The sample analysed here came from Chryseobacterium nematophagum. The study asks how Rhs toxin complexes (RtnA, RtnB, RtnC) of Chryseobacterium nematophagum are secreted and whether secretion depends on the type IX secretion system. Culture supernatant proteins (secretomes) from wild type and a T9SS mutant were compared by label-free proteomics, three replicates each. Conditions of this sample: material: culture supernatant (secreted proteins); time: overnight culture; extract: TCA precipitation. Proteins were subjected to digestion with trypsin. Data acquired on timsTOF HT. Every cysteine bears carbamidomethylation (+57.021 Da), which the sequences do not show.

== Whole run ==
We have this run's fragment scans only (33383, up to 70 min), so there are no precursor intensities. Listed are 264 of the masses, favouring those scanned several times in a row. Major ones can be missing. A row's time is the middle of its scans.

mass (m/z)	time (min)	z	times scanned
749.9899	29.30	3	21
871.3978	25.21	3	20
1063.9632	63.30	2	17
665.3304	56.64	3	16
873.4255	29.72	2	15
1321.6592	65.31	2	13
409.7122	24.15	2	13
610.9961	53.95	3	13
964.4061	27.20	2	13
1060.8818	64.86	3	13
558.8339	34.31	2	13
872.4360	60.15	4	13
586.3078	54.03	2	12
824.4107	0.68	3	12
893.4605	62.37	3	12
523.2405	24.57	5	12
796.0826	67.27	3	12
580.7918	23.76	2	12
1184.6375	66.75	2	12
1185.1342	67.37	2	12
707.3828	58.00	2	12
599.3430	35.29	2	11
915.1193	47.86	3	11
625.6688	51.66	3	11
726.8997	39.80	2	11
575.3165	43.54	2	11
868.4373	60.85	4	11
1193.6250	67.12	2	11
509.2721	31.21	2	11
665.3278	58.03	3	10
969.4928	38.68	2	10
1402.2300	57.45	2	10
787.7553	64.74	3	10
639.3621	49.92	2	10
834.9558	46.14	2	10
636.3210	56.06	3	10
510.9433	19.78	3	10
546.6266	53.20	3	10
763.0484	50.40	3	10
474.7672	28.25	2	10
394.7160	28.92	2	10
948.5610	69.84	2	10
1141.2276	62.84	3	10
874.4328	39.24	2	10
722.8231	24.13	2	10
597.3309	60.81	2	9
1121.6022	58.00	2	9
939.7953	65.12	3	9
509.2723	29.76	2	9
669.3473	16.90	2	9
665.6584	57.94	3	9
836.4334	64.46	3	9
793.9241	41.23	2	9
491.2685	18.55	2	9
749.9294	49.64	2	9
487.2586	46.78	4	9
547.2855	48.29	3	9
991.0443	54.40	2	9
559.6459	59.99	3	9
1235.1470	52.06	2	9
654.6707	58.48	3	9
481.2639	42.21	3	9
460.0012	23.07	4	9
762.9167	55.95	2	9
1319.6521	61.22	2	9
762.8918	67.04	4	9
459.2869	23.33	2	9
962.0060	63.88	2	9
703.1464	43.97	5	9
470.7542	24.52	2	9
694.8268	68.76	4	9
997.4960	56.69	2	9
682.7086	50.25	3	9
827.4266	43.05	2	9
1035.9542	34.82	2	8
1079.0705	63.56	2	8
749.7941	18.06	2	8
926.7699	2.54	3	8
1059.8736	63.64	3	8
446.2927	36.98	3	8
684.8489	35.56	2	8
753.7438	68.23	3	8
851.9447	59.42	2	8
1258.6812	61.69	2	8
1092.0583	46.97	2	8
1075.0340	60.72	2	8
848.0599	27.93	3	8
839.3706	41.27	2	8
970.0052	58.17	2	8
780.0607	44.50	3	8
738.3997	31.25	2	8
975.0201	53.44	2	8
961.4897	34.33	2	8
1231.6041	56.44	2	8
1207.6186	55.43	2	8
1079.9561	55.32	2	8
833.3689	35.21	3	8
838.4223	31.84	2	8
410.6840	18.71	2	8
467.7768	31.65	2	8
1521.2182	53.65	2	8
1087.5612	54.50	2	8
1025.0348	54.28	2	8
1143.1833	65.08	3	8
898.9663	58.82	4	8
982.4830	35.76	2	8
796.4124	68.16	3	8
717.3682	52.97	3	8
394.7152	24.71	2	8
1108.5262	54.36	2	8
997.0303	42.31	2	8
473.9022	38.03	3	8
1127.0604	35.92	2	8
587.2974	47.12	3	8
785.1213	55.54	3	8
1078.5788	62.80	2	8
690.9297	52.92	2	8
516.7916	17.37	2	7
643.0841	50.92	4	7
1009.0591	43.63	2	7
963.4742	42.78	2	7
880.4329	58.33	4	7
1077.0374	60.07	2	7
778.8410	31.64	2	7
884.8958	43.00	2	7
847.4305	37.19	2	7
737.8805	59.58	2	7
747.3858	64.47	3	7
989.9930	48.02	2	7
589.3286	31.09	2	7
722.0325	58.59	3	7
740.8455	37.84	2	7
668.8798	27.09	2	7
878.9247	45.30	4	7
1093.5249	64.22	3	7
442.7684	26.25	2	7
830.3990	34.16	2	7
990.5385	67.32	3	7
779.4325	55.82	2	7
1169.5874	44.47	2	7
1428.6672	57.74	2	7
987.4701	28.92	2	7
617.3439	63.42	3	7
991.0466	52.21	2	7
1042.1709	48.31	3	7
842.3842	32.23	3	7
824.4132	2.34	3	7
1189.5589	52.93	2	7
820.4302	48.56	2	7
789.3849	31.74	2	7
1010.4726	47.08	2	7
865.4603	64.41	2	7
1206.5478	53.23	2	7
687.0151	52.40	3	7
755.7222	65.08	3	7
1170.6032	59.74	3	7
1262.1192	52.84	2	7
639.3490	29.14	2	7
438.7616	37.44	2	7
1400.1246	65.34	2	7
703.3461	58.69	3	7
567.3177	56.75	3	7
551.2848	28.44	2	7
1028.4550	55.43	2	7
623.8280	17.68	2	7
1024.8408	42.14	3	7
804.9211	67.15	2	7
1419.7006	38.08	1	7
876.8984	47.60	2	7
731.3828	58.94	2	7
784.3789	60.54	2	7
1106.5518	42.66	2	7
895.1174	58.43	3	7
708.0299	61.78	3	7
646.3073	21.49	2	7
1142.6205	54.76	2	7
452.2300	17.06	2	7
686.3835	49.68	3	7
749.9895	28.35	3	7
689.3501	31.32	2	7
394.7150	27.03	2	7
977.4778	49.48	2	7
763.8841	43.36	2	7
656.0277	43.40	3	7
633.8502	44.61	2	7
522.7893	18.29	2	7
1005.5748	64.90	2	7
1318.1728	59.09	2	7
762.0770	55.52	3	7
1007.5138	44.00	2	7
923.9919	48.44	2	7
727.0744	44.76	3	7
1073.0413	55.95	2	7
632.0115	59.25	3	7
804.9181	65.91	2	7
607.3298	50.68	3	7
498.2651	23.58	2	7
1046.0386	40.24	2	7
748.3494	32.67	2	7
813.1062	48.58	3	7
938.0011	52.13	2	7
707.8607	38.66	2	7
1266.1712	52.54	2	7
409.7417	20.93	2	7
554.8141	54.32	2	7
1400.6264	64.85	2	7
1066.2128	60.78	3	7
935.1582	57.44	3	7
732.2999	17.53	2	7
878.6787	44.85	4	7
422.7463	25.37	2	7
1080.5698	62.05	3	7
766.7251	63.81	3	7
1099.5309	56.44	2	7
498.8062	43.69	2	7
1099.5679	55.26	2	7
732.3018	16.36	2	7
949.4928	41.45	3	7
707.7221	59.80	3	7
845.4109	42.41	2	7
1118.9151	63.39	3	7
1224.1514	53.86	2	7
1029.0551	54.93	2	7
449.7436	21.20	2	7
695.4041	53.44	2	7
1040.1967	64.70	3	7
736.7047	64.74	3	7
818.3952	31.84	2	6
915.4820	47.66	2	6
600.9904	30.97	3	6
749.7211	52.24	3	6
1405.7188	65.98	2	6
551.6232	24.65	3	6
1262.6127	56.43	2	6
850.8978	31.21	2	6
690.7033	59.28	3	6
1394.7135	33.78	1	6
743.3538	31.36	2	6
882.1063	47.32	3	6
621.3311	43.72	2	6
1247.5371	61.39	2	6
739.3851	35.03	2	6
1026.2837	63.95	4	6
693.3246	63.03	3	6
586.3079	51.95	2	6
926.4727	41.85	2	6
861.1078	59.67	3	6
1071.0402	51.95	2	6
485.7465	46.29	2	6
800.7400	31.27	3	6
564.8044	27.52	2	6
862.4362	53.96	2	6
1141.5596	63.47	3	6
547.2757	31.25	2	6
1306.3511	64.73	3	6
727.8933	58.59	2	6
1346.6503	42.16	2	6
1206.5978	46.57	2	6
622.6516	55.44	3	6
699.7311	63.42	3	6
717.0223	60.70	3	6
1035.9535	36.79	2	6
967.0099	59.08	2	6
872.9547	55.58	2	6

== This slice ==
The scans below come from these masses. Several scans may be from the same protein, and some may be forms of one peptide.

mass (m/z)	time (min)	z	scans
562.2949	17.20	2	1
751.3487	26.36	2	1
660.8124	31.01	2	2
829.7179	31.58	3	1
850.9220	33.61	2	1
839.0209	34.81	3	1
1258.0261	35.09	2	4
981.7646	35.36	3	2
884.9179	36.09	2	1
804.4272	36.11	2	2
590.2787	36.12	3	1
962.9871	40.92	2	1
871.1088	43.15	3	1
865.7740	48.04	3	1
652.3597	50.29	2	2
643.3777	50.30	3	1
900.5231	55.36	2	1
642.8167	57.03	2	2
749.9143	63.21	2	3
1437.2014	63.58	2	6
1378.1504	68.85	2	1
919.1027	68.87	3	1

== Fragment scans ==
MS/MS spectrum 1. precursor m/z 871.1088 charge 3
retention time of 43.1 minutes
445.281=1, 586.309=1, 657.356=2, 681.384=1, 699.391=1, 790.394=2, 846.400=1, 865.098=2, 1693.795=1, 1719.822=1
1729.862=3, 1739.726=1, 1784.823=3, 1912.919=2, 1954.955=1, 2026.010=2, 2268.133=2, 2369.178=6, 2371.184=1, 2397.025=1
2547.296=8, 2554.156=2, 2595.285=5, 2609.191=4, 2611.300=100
What each peak is: 445.28 = y4 | 657.36 = y6 +PD | 1784.82 = y15 | 1912.92 = y16 +K | 2026.01 = y17 +L | 2268.13 = y19 +EL | 2369.18 = y20 +T | 790.39 = y20 3+ | 586.31 = b5 | 699.39 = b6 +L | 1954.96 = b16 | 681.38 = b6-H2O | 865.10 = precursor-H2O 3+ | 2611.30 = precursor
Interpretation: ELTELLKSPENYKDFM(+15.99)PDGLQK
Estimated confidence: fairly high, 90%
Protein: SRPBCC family protein (D1631_08195, A0A3M7TEG5)

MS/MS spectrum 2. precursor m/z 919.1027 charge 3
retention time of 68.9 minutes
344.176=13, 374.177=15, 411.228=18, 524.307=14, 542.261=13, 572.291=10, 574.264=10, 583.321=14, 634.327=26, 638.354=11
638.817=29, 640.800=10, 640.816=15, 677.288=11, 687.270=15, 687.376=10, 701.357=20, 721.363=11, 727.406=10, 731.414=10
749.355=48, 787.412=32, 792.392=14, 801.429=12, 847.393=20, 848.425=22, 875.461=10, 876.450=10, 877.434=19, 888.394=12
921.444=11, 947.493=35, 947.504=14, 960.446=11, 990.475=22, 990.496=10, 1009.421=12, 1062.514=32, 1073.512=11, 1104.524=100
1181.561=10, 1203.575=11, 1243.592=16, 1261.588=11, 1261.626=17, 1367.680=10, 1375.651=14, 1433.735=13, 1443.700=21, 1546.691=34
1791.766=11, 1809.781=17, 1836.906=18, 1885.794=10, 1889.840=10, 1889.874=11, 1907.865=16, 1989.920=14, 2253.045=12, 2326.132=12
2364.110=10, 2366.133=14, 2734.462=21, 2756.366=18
What each peak is: 411.23 = y3 +TYK | 524.31 = y4 +I | 687.38 = y5 +Y | 875.46 = y7 +ST | 990.48 = y8 +D | 1104.52 = y9 +N | 1203.58 = y10 +V | 1375.65 = y12 +DG | 1546.69 = y14 +NG | 847.39 = y15 2+ +F | 1907.87 = y17 +VD | 374.18 = b3 +LME | 634.33 = b5 +LF | 749.36 = b6 +D | 848.43 = b7 +V | 947.49 = b8 +V | 1062.51 = b9 +D | 1243.59 = y11-NH3 | 1791.77 = y16-NH3 | 1889.84 = y17-H2O | 1989.92 = y18-NH3 | 2364.11 = y21-H2O | 721.36 = a6
Interpretation: LMELFDVVDFNGDGVNDSTYITYK
Estimated confidence: high, 99%
Protein: Lipocalin-like domain-containing protein (D1632_09260, A0A3M7LE70)

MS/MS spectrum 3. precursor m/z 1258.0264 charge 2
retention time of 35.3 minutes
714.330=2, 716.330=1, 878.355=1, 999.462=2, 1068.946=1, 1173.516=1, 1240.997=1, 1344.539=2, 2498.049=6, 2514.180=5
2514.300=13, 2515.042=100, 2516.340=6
What each peak is: 714.33 = y6 | 999.46 = y9 +GID | 878.36 = b7 | 1344.54 = b11 | 2515.04 = precursor
Interpretation: TDYYTAYTSYDGDGIDCHVNGK
Estimated confidence: low, 60%
Protein: Lipocalin-like domain-containing protein (D1632_09260, A0A3M7LE70), if the peptide is right

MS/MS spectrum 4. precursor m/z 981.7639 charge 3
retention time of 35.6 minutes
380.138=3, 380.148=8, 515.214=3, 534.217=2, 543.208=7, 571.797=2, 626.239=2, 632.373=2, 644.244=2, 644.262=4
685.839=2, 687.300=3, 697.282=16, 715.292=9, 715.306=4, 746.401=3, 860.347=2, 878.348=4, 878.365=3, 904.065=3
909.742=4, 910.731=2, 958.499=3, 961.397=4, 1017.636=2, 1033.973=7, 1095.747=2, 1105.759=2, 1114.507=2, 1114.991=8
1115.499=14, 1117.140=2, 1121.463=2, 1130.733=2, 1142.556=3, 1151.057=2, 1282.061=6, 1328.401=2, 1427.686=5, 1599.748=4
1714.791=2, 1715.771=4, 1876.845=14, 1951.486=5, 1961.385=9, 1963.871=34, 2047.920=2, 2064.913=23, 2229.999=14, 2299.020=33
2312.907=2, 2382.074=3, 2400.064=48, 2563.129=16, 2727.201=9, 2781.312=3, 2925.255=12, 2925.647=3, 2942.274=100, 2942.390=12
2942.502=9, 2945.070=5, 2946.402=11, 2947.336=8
What each peak is: 746.40 = y7 | 1142.56 = y10 +CHV | 685.84 = y12 2+ +ID | 1427.69 = y13 +G | 1599.75 = y15 +GD | 1714.79 = y16 +D | 1114.99 = y20 2+ | 2727.20 = y24 | 380.15 = b3 +TDY | 543.21 = b4 +Y | 644.26 = b5 +T | 715.29 = b6 +A | 878.37 = b7 +Y | 2312.91 = b20 | 2047.92 = y19-H2O | 626.24 = b5-H2O | 697.28 = b6-H2O | 860.35 = b7-H2O | 961.40 = b8-H2O | 515.21 = a4 | 687.30 = a6 | 1115.50 = y20 2+ isotope
Interpretation: TDYYTAYTSYDGDGIDCHVN(+0.98)GKIEGK
Estimated confidence: medium, 65%
Protein: Lipocalin-like domain-containing protein (D1632_09260, A0A3M7LE70), if the peptide is right

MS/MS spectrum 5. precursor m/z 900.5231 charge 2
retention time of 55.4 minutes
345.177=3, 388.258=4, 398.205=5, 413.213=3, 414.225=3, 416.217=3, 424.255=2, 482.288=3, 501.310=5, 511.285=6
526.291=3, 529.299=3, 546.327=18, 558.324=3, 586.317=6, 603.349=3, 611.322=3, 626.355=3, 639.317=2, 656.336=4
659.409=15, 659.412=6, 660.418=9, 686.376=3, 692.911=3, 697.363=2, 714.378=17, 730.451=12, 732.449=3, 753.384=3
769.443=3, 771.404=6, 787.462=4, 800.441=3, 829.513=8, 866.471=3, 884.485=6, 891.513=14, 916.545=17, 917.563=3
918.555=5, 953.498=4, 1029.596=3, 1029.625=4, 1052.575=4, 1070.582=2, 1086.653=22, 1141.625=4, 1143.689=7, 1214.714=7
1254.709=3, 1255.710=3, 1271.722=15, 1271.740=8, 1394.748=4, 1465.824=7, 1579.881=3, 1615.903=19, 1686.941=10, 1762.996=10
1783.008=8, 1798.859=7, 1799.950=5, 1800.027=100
What each peak is: 388.26 = y4 | 546.33 = y6 +GT | 659.41 = y7 +L | 730.45 = y8 +A | 829.51 = y9 +V | 916.55 = y10 +S | 1029.63 = y11 +L | 1086.65 = y12 +G | 1214.71 = y13 +Q | 1271.74 = y14 +G | 692.91 = y15 2+ +L | 1615.90 = y18 +SGS | 1686.94 = y19 +A | 416.22 = b5 | 529.30 = b6 +L | 586.32 = b7 +G | 714.38 = b8 +Q | 771.40 = b9 +G | 884.49 = b10 +L | 1070.58 = b12 +SV | 1141.63 = b13 +A | 1254.71 = b14 +L | 398.21 = b5-H2O | 511.29 = b6-H2O | 753.38 = b9-H2O | 866.47 = b10-H2O | 953.50 = b11-H2O | 1052.58 = b12-H2O | 1394.75 = b16-H2O | 1579.88 = b18-NH3 | 558.32 = a7 | 891.51 = precursor-H2O 2+ | 1800.03 = precursor | 345.18 = internal SGSL | 660.42 = y7 isotope | 1255.71 = b14 isotope
Interpretation: IASGSLGQGLSVALGTALGK
Estimated confidence: high, 99%
Protein: Transketolase (D1632_15330, A0A3M7L8K1)

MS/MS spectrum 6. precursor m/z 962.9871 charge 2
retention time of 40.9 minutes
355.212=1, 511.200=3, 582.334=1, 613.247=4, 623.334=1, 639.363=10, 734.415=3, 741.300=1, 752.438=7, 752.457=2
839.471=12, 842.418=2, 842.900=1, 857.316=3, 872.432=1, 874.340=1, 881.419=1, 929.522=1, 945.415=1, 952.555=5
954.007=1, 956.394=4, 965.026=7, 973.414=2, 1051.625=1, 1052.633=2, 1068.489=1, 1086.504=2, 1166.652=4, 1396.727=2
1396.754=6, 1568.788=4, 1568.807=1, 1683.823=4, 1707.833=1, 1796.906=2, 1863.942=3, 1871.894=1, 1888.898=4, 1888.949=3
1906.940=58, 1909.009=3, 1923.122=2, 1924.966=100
What each peak is: 355.21 = y3 +HAK | 582.33 = y5 +NL | 639.36 = y6 +G | 752.44 = y7 +L | 839.47 = y8 +S | 952.56 = y9 +L | 1051.63 = y10 +V | 1166.65 = y11 +D | 1396.75 = y13 +TE | 1568.79 = y15 +GD | 1683.82 = y16 +D | 842.42 = y16 2+ | 1796.91 = y17 +I | 874.34 = b8 | 973.41 = b9 +V | 1086.50 = b10 +L | 1707.83 = b16 | 613.25 = b6-NH3 | 741.30 = b7-H2O | 857.32 = b8-NH3 | 956.39 = b9-NH3 | 1068.49 = b10-H2O | 881.42 = b17-NH3 2+ | 945.42 = a9 | 1924.97 = precursor | 1052.63 = y10 isotope
Interpretation: QIDGDTEDVLSLGNLHAK
Estimated confidence: high, 99%
Protein: Transketolase (D1632_15330, A0A3M7L8K1)

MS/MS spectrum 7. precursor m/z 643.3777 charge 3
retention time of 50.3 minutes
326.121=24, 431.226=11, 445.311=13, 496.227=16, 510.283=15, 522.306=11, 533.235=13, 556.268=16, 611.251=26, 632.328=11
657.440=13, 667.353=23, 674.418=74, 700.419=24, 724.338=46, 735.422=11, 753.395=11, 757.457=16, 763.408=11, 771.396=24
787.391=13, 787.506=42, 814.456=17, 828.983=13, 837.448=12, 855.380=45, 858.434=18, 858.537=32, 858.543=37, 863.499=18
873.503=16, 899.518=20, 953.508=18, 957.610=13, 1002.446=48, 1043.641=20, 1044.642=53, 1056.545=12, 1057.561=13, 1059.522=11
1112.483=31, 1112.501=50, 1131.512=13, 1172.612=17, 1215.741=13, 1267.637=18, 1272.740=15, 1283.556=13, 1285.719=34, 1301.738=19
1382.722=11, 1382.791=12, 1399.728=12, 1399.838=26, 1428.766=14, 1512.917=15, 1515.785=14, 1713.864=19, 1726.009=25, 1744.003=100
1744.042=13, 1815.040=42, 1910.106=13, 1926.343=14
Against scan 5, the neutral mass is about 128.08 Da heavier. The peaks in common include that scan's b9. Shifted by that mass: scan 5's y6 to 674.42 (y7 here), y7 to 787.51 (y8 here), y8 to 858.54 (y9 here), y9 to 957.61 (y10 here), y10 to 1044.64 (y11 here).
What each peak is: 445.31 = y4 | 674.42 = y7 +GTA | 787.51 = y8 +L | 858.54 = y9 +A | 957.61 = y10 +V | 1044.64 = y11 +S | 1399.84 = y15 | 700.42 = y15 2+ | 1512.92 = y16 +L | 828.98 = y18 2+ +GS | 1744.00 = y19 +S | 1815.04 = y20 +A | 771.40 = b9 | 1382.79 = y15-NH3 | 863.50 = y19-H2O 2+ | 899.52 = y20-NH3 2+ | 753.40 = b9-H2O | 953.51 = b11-H2O
Interpretation: IASGSLGQGLSVALGTALGKK
Estimated confidence: high, 99%
Protein: Transketolase (D1632_15330, A0A3M7L8K1)

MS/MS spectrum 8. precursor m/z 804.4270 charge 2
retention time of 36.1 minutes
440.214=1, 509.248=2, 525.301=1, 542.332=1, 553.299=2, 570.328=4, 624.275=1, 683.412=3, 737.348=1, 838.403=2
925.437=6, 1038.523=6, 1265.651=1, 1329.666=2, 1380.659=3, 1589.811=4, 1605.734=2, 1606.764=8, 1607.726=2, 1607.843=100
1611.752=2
What each peak is: 509.25 = y4 | 624.28 = y5 +D | 737.35 = y6 +I | 838.40 = y7 +T | 925.44 = y8 +S | 1038.52 = y9 +I | 1265.65 = y11 +NI | 1380.66 = y12 +D | 570.33 = b5 | 683.41 = b6 +I | 440.21 = b4-NH3 | 553.30 = b5-NH3 | 542.33 = a5 | 1607.84 = precursor
Interpretation: KVDNIISTIDYNGR
Estimated confidence: high, 99%
Protein: Transketolase (D1632_15330, A0A3M7L8K1)

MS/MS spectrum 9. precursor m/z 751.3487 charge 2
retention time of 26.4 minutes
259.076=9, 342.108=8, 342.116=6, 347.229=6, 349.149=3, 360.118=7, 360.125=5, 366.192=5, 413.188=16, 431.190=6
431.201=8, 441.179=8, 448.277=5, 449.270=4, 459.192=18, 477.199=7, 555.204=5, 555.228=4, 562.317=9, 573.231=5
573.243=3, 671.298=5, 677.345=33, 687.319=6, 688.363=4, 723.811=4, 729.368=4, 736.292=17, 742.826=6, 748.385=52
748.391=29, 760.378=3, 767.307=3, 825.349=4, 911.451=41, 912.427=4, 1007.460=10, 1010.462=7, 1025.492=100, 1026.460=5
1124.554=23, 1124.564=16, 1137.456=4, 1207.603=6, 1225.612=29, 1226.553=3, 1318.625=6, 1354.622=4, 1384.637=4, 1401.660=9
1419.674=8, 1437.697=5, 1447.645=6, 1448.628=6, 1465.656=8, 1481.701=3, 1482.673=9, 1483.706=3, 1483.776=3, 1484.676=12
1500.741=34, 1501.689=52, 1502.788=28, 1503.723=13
What each peak is: 347.23 = y3 +SLK | 448.28 = y4 +T | 562.32 = y5 +N | 677.35 = y6 +D | 748.39 = y7 +A | 911.45 = y8 +Y | 1025.49 = y9 +N | 1124.55 = y10 +V | 1225.61 = y11 +T | 477.20 = b4 | 825.35 = b7 +NYA | 1007.46 = y9-H2O | 1207.60 = y11-H2O | 1354.62 = y12-H2O | 259.08 = b2-H2O | 360.13 = b3-H2O | 459.19 = b4-H2O | 573.23 = b5-H2O | 736.29 = b6-H2O | 1137.46 = b10-H2O | 742.83 = precursor-NH3 2+ | 1501.69 = precursor | 349.15 = internal NYA
Interpretation: EM(+15.99)TVNYADNTSLK
Estimated confidence: high, 99%
Protein: Lipocalin-like domain-containing protein (D1632_09260, A0A3M7LE70)

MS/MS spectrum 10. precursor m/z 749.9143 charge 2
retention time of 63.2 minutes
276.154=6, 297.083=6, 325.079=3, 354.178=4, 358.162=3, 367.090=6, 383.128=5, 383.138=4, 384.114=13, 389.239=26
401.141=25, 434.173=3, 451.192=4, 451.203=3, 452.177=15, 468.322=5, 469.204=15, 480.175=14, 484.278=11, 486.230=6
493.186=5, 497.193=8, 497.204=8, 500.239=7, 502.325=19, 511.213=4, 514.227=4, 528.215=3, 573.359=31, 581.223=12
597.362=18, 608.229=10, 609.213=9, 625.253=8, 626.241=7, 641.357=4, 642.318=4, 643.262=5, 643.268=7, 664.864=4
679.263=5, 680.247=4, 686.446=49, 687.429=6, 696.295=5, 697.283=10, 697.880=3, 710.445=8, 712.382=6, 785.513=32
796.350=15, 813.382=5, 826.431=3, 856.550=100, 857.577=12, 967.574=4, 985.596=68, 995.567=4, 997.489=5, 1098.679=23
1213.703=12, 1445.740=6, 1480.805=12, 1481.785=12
What each peak is: 276.15 = y2 +EK | 389.24 = y3 +L | 502.33 = y4 +I | 573.36 = y5 +A | 686.45 = y6 +I | 785.51 = y7 +V | 856.55 = y8 +A | 985.60 = y9 +E | 1098.68 = y10 +L | 1213.70 = y11 +D | 401.14 = b4 | 514.23 = b5 +L | 643.27 = b6 +E | 813.38 = b8 +AV | 997.49 = b10 +IA | 967.57 = y9-H2O | 383.13 = b4-H2O | 384.11 = b4-NH3 | 497.20 = b5-NH3 | 625.25 = b6-H2O | 626.24 = b6-NH3 | 696.30 = b7-H2O | 697.28 = b7-NH3 | 796.35 = b8-NH3 | 486.23 = a5 | 358.16 = internal DLE
Interpretation: NGNDLEAVIAILEK
Estimated confidence: high, 99%
Protein: Transketolase (D1632_15330, A0A3M7L8K1)

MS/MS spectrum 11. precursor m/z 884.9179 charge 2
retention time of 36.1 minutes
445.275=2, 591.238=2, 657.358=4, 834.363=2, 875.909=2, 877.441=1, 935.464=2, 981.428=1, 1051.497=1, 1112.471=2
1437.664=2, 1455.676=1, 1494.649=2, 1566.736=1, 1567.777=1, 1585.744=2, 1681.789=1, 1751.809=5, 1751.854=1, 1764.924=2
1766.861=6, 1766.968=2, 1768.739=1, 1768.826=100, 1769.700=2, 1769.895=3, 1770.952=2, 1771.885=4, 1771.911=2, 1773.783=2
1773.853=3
Compared with scan 1, this peptide measures about 842.48 Da lighter. Recurring here: scan 1's y4 and y6. Moved by the same mass: that scan's b16 to 1112.47 (b9 here).
What each peak is: 445.28 = y4 | 657.36 = y6 +PD | 935.46 = y8 +FM | 1455.68 = y12 | 1681.79 = y14 +PE | 591.24 = b5 | 834.36 = b7 +KD | 981.43 = b8 +F | 1112.47 = b9 +M | 1494.65 = b13 | 1437.66 = y12-H2O | 1566.74 = y13-H2O | 875.91 = precursor-H2O 2+ | 1768.83 = precursor
Interpretation: SPENYKDFMPDGLQK
Estimated confidence: fairly high, 90%
Protein: SRPBCC family protein (D1631_08195, A0A3M7TEG5)

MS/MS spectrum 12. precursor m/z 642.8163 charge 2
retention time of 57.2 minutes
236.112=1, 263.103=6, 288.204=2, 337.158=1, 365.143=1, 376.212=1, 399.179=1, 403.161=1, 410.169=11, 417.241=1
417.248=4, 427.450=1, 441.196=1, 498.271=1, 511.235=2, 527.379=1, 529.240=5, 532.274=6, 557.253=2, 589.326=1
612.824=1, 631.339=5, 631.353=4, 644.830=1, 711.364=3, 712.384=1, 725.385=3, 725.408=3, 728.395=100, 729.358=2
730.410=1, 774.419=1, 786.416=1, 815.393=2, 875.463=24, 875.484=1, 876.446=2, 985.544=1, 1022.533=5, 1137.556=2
What each peak is: 288.20 = y2 +LR | 417.25 = y3 +E | 532.27 = y4 +D | 631.34 = y5 +V | 728.40 = y6 +P | 875.46 = y7 +F | 1022.53 = y8 +F | 1137.56 = y9 +D | 263.10 = b2 +FD | 410.17 = b3 +F | 711.36 = y6-NH3 | 441.20 = internal PVDE
Interpretation: FDFFPVDELR
Estimated confidence: high, 99%
Protein: Transketolase (D1632_15330, A0A3M7L8K1)

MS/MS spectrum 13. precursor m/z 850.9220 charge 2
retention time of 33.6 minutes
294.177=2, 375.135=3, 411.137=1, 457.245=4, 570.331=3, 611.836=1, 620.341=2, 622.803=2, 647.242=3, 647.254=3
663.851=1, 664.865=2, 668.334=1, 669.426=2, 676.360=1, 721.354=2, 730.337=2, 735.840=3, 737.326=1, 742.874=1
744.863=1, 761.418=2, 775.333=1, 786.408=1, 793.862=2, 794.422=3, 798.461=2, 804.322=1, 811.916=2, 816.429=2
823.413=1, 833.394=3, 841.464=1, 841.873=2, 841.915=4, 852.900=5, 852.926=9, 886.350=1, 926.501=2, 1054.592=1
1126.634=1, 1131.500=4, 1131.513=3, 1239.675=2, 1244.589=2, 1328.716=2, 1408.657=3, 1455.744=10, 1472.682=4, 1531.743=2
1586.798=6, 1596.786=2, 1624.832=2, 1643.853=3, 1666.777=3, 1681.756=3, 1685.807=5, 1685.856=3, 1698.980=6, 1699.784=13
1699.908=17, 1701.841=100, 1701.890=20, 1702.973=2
What each peak is: 294.18 = y2 +FK | 457.25 = y3 +Y | 570.33 = y4 +I | 926.50 = y7 +ENI | 1054.59 = y8 +K | 1239.68 = y10 +NA | 620.34 = y10 2+ | 663.85 = y11 2+ +S | 1455.74 = y12 +E | 1586.80 = y13 +M | 375.14 = b3 +NME | 647.24 = b6 +SNA | 775.33 = b7 +K | 1131.51 = b10 +ENI | 1244.59 = b11 +I | 622.80 = b11 2+ | 611.84 = y10-NH3 2+ | 841.92 = precursor-H2O 2+
Interpretation: NMESNAKENIIYFK
Estimated confidence: high, 99%
Protein: Lipoprotein (D1631_08060, A0A3M7TI58)

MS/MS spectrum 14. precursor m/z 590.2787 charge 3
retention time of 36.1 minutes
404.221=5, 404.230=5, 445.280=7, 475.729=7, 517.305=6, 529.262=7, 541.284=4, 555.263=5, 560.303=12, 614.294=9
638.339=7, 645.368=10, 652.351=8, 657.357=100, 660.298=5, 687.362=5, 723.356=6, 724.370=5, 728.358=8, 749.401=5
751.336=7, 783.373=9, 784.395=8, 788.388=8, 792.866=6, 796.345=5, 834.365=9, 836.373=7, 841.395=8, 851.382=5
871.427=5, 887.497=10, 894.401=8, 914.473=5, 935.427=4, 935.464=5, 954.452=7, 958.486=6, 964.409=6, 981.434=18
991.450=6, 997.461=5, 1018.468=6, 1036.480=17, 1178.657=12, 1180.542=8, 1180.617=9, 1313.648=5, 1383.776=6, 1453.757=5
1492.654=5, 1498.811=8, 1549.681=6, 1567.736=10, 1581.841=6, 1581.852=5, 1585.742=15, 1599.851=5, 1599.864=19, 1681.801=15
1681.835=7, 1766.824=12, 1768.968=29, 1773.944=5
The same neutral mass as scan 11, in a different charge state and at about the same time. Shared peaks include that scan's b7, b8, y4, y6, y8 and y14.
What each peak is: 445.28 = y4 | 560.30 = y5 +D | 657.36 = y6 +P | 788.39 = y7 +M | 935.46 = y8 +F | 728.36 = y12 2+ | 792.87 = y13 2+ +E | 1681.80 = y14 +P | 841.40 = y14 2+ | 834.37 = b7 | 981.43 = b8 +F | 1567.74 = y13-NH3 | 964.41 = b8-NH3
Interpretation: SPENYKDFMPDGLQK
Estimated confidence: high, 99%
Protein: SRPBCC family protein (D1631_08195, A0A3M7TEG5)

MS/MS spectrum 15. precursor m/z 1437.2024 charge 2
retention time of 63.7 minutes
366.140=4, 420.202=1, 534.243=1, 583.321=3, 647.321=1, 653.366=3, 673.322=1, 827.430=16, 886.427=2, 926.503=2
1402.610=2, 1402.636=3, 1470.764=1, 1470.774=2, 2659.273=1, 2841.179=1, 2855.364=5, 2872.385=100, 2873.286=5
What each peak is: -
Interpretation: unknown

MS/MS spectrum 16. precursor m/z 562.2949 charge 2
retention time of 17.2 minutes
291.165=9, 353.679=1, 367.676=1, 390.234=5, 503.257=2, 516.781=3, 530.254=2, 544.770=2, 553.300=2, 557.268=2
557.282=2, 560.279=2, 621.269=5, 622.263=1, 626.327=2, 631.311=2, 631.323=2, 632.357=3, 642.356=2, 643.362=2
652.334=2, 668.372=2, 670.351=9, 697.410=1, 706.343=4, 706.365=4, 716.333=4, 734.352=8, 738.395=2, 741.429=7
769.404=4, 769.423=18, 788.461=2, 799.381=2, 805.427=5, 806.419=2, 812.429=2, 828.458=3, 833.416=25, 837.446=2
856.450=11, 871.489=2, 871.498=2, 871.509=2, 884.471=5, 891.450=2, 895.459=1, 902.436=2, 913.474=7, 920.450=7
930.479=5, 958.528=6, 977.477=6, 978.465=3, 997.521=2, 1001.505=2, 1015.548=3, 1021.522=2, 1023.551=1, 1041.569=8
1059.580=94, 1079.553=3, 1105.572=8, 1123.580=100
What each peak is: 291.17 = y3 +SGK | 390.23 = y4 +V | 632.36 = y6 +EI | 788.46 = y7 +R | 621.27 = b5 | 734.35 = b6 +I | 367.68 = b6 2+ | 833.42 = b7 +V | 920.45 = b8 +S | 977.48 = b9 +G | 871.50 = y8-CH4SO | 958.53 = y9-CH4SO | 503.26 = y9-NH3 2+ | 557.27 = b5-CH4SO | 670.35 = b6-CH4SO | 716.33 = b6-H2O | 769.42 = b7-CH4SO | 856.45 = b8-CH4SO | 902.44 = b8-H2O | 913.47 = b9-CH4SO | 1123.58 = precursor
Interpretation: TSM(+15.99)REIVSGK
Estimated confidence: high, 99%
Protein: Lipocalin-like domain-containing protein (D1632_09260, A0A3M7LE70)

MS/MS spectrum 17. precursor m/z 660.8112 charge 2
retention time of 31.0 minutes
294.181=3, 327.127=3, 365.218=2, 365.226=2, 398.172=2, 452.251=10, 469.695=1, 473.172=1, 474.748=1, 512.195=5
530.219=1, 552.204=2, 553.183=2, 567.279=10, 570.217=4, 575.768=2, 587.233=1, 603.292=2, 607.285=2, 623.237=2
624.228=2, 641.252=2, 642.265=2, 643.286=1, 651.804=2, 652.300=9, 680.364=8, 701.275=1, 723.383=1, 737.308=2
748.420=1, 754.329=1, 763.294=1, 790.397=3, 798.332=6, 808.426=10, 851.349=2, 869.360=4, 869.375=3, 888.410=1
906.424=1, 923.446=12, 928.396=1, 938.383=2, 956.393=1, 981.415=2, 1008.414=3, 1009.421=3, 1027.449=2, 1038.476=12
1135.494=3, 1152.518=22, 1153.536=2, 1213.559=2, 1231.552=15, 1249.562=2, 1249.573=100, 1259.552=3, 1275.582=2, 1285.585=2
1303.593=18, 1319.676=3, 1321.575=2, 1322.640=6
What each peak is: 294.18 = y2 +FK | 365.22 = y3 +A | 452.25 = y4 +S | 567.28 = y5 +D | 680.36 = y6 +L | 808.43 = y7 +Q | 923.45 = y8 +D | 1038.48 = y9 +D | 1152.52 = y10 +N | 1249.57 = y11 +P | 398.17 = b4 | 641.25 = b6 +DQ | 754.33 = b7 +L | 869.36 = b8 +D | 956.39 = b9 +S | 1027.45 = b10 +A | 906.42 = y8-NH3 | 1135.49 = y10-NH3 | 1231.55 = y11-H2O | 623.24 = b6-H2O | 624.23 = b6-NH3 | 737.31 = b7-NH3 | 851.35 = b8-H2O | 938.38 = b9-H2O | 1009.42 = b10-H2O | 928.40 = a9 | 651.80 = precursor-H2O 2+ | 652.30 = precursor-NH3 2+ | 327.13 = internal PND | 570.22 = internal PNDDQ
Interpretation: APNDDQLDSAFK
Estimated confidence: high, 99%
Protein: Transketolase (D1632_15330, A0A3M7L8K1)

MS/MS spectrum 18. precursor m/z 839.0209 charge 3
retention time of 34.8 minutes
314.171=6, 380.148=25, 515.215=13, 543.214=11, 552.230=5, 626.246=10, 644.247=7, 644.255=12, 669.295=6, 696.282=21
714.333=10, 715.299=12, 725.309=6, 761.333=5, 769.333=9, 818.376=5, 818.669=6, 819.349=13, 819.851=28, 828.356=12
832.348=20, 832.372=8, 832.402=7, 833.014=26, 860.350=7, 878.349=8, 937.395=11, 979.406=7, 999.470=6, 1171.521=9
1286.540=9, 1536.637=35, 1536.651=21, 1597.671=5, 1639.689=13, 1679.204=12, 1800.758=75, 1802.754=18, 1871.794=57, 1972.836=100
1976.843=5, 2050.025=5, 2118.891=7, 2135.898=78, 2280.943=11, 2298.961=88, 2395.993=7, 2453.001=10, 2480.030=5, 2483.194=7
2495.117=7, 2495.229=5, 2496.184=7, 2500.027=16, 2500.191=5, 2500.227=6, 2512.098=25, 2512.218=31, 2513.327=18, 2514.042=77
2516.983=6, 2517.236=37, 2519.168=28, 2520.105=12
What each peak is: 714.33 = y6 | 999.47 = y9 +GID | 1171.52 = y11 +GD | 1286.54 = y12 +D | 725.31 = y13 2+ +Y | 1536.64 = y14 +S | 819.35 = y15 2+ +T | 1800.76 = y16 +Y | 1871.79 = y17 +A | 1972.84 = y18 +T | 2135.90 = y19 +Y | 2298.96 = y20 +Y | 380.15 = b3 +TDY | 543.21 = b4 +Y | 644.26 = b5 +T | 715.30 = b6 +A | 878.35 = b7 +Y | 979.41 = b8 +T | 2118.89 = y19-NH3 | 2280.94 = y20-H2O | 2395.99 = y21-H2O | 626.25 = b5-H2O | 860.35 = b7-H2O | 515.22 = a4 | 833.01 = precursor-H2O 3+
Interpretation: TDYYTAYTSYDGDGIDCHVNGK
Estimated confidence: high, 99%
Protein: Lipocalin-like domain-containing protein (D1632_09260, A0A3M7LE70)

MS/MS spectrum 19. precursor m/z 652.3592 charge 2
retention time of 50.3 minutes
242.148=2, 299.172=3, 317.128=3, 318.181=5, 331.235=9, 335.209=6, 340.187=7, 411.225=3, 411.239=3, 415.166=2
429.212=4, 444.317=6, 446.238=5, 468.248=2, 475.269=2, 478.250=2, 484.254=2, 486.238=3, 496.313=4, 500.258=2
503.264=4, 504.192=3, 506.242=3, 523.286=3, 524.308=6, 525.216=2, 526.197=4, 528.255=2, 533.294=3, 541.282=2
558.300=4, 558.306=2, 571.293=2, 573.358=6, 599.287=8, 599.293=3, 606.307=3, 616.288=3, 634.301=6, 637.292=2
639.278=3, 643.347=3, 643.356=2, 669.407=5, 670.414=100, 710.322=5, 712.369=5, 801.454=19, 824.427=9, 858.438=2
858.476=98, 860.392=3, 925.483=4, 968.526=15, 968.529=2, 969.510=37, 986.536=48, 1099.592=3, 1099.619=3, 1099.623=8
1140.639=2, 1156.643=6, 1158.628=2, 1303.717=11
What each peak is: 331.24 = y3 +ALK | 444.32 = y4 +I | 573.36 = y5 +E | 670.41 = y6 +P | 801.45 = y7 +M | 858.48 = y8 +G | 986.54 = y9 +Q | 1099.62 = y10 +L | 1156.64 = y11 +G | 318.18 = b3 +FGL | 446.24 = b4 +Q | 503.26 = b5 +G | 634.30 = b6 +M | 860.39 = b8 +PE | 968.53 = y9-H2O | 969.51 = y9-NH3 | 429.21 = b4-NH3 | 486.24 = b5-NH3 | 616.29 = b6-H2O | 475.27 = a5 | 606.31 = a6 | 643.36 = precursor-H2O 2+ | 1303.72 = precursor | 242.15 = internal LQ | 299.17 = internal GLQ | 317.13 = internal QGM | 340.19 = internal PEI | 411.23 = internal PEIA | 415.17 = internal GMPE | 524.31 = internal PEIAL
Interpretation: FGLQGMPEIALK
Estimated confidence: high, 99%
Protein: SRPBCC family protein (D1631_08195, A0A3M7TEG5)

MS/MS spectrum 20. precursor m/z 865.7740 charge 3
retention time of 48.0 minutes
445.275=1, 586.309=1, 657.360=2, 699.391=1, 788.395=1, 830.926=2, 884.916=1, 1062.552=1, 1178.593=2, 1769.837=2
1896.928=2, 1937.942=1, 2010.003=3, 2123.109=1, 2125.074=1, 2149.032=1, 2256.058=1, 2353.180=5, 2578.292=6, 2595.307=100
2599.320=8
Relative to scan 1, this peptide measures about 16.00 Da lighter. Recurring here: scan 1's b5, b6, y4 and y6. Moved by the same mass: scan 1's y16 to 1896.93, y17 to 2010.00, y20 to 2353.18.
What each peak is: 445.28 = y4 | 657.36 = y6 +PD | 788.40 = y7 +M | 1178.59 = y10 +KDF | 884.92 = y15 2+ | 1896.93 = y16 +K | 2010.00 = y17 +L | 2123.11 = y18 +L | 2353.18 = y20 +TE | 586.31 = b5 | 699.39 = b6 +L | 830.93 = b14 2+ | 2595.31 = precursor
Interpretation: ELTELLKSPENYKDFMPDGLQK
Estimated confidence: fairly high, 90%
Protein: SRPBCC family protein (D1631_08195, A0A3M7TEG5)

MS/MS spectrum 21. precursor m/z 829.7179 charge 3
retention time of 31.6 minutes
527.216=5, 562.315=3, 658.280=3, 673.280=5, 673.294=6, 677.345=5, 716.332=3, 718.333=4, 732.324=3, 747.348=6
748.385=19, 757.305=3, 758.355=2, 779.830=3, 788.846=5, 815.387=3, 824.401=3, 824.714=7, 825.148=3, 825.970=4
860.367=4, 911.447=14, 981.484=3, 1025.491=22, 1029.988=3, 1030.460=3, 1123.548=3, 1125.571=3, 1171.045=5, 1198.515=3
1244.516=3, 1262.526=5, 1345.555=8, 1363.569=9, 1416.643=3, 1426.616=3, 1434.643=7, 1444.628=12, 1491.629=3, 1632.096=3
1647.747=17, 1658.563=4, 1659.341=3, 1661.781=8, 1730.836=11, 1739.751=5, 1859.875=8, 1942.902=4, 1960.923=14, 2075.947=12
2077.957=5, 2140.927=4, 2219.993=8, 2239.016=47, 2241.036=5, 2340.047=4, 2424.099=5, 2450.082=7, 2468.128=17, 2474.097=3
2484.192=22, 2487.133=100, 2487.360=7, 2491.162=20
Against scan 9, the neutral mass is about 985.45 Da heavier. The peaks in common include that scan's y5, y6, y7, y8 and y9.
What each peak is: 562.32 = y5 | 677.35 = y6 +D | 748.39 = y7 +A | 911.45 = y8 +Y | 1025.49 = y9 +N | 815.39 = y14 2+ | 1730.84 = y15 +T | 1859.88 = y16 +E | 1960.92 = y17 +T | 2075.95 = y18 +D | 2239.02 = y19 +Y | 2340.05 = y20 +T | 527.22 = b4 | 757.31 = b6 +TE | 1262.53 = b10 | 1363.57 = b11 +T | 788.85 = b13 2+ +VN | 1739.75 = b14 +Y | 2140.93 = b18 | 1942.90 = y17-H2O | 1244.52 = b10-H2O | 1345.56 = b11-H2O | 673.28 = b11-H2O 2+ | 1444.63 = b12-H2O | 2487.13 = precursor
Interpretation: FTYDTETKEM(+15.99)TVNYADNTSLK
Estimated confidence: high, 99%
Protein: Lipocalin-like domain-containing protein (D1632_09260, A0A3M7LE70)

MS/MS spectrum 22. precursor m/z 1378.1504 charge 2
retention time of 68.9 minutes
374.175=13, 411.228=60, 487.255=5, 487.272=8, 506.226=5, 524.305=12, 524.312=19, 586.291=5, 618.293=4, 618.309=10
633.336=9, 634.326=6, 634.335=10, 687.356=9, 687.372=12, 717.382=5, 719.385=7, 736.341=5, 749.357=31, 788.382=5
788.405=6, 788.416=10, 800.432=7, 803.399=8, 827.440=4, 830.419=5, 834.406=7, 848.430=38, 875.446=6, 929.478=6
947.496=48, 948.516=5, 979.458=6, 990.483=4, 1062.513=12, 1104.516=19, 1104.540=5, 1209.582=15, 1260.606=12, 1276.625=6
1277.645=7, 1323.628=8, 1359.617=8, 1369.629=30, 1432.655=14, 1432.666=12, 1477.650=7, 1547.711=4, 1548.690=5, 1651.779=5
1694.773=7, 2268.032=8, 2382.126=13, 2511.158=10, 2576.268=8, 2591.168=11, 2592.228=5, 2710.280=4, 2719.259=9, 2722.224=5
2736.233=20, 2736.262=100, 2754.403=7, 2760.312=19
Same neutral mass as scan 2, in a different charge state and at about the same time. Recurring here: that scan's b8, b9, y3, y4, y5, y7, y8 and y9.
What each peak is: 411.23 = y3 +TYK | 524.31 = y4 +I | 687.37 = y5 +Y | 788.42 = y6 +T | 875.45 = y7 +S | 990.48 = y8 +D | 1104.52 = y9 +N | 1260.61 = y11 +GV | 1432.66 = y13 +GD | 2382.13 = y21 | 2511.16 = y22 +E | 374.18 = b3 +LME | 487.26 = b4 +L | 634.33 = b5 +F | 749.36 = b6 +D | 848.43 = b7 +V | 947.50 = b8 +V | 1062.51 = b9 +D | 1209.58 = b10 +F | 1323.63 = b11 +N | 1651.78 = b15 | 830.42 = b7-H2O | 929.48 = b8-H2O | 1477.65 = b13-H2O | 2591.17 = b23-H2O | 1369.63 = precursor-NH3 2+
Interpretation: LMELFDVVDFNGDGVNDSTYITYK
Estimated confidence: high, 99%
Protein: Lipocalin-like domain-containing protein (D1632_09260, A0A3M7LE70)

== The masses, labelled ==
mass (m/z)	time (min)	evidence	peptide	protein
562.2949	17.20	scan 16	TSM(+15.99)REIVSGK	Lipocalin-like domain-containing protein (A0A3M7LE70)
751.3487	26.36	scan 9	EM(+15.99)TVNYADNTSLK	Lipocalin-like domain-containing protein (A0A3M7LE70)
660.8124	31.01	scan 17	APNDDQLDSAFK	Transketolase (A0A3M7L8K1)
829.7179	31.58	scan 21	FTYDTETKEM(+15.99)TVNYADNTSLK	Lipocalin-like domain-containing protein (A0A3M7LE70)
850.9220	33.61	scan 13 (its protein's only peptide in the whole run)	NMESNAKENIIYFK	Lipoprotein (A0A3M7TI58) (rests on one peptide)
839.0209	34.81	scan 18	TDYYTAYTSYDGDGIDCHVNGK	Lipocalin-like domain-containing protein (A0A3M7LE70)
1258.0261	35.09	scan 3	TDYYTAYTSYDGDGIDCHVNGK (uncertain)	Lipocalin-like domain-containing protein (A0A3M7LE70), if the peptide is right
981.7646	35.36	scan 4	TDYYTAYTSYDGDGIDCHVN(+0.98)GKIEGK (uncertain)	Lipocalin-like domain-containing protein (A0A3M7LE70), if the peptide is right
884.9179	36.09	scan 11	SPENYKDFMPDGLQK	SRPBCC family protein (A0A3M7TEG5)
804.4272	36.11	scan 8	KVDNIISTIDYNGR	Transketolase (A0A3M7L8K1)
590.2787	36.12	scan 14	SPENYKDFMPDGLQK	SRPBCC family protein (A0A3M7TEG5)
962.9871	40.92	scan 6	QIDGDTEDVLSLGNLHAK	Transketolase (A0A3M7L8K1)
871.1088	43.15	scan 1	ELTELLKSPENYKDFM(+15.99)PDGLQK	SRPBCC family protein (A0A3M7TEG5)
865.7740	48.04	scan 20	ELTELLKSPENYKDFMPDGLQK	SRPBCC family protein (A0A3M7TEG5)
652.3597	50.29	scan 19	FGLQGMPEIALK	SRPBCC family protein (A0A3M7TEG5)
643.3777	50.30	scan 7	IASGSLGQGLSVALGTALGKK	Transketolase (A0A3M7L8K1)
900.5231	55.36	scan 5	IASGSLGQGLSVALGTALGK	Transketolase (A0A3M7L8K1)
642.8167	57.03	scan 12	FDFFPVDELR	Transketolase (A0A3M7L8K1)
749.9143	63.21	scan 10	NGNDLEAVIAILEK	Transketolase (A0A3M7L8K1)
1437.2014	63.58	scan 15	unknown	-
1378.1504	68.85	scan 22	LMELFDVVDFNGDGVNDSTYITYK	Lipocalin-like domain-containing protein (A0A3M7LE70)
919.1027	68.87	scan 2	LMELFDVVDFNGDGVNDSTYITYK	Lipocalin-like domain-containing protein (A0A3M7LE70)

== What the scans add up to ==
- Scans 1, 11, 14, 19 and 20: 3 peptides of SRPBCC family protein (D1631_08195, A0A3M7TEG5). These scans cover residues 16-37 and 47-58 of its 129 residues.
- Scans 2, 9, 16, 18, 21 and 22: 5 peptides of Lipocalin-like domain-containing protein (D1632_09260, A0A3M7LE70). These scans cover residues 37-46, 70-91, 96-116 and 129-152 of its 153 residues. Scans 3 and 4 may belong here too.
- Scans 5, 6, 7, 8, 10, 12 and 17: 7 peptides of Transketolase (D1632_15330, A0A3M7L8K1). These scans cover residues 83-92, 116-136, 169-200, 213-226 and 262-273 of its 283 residues.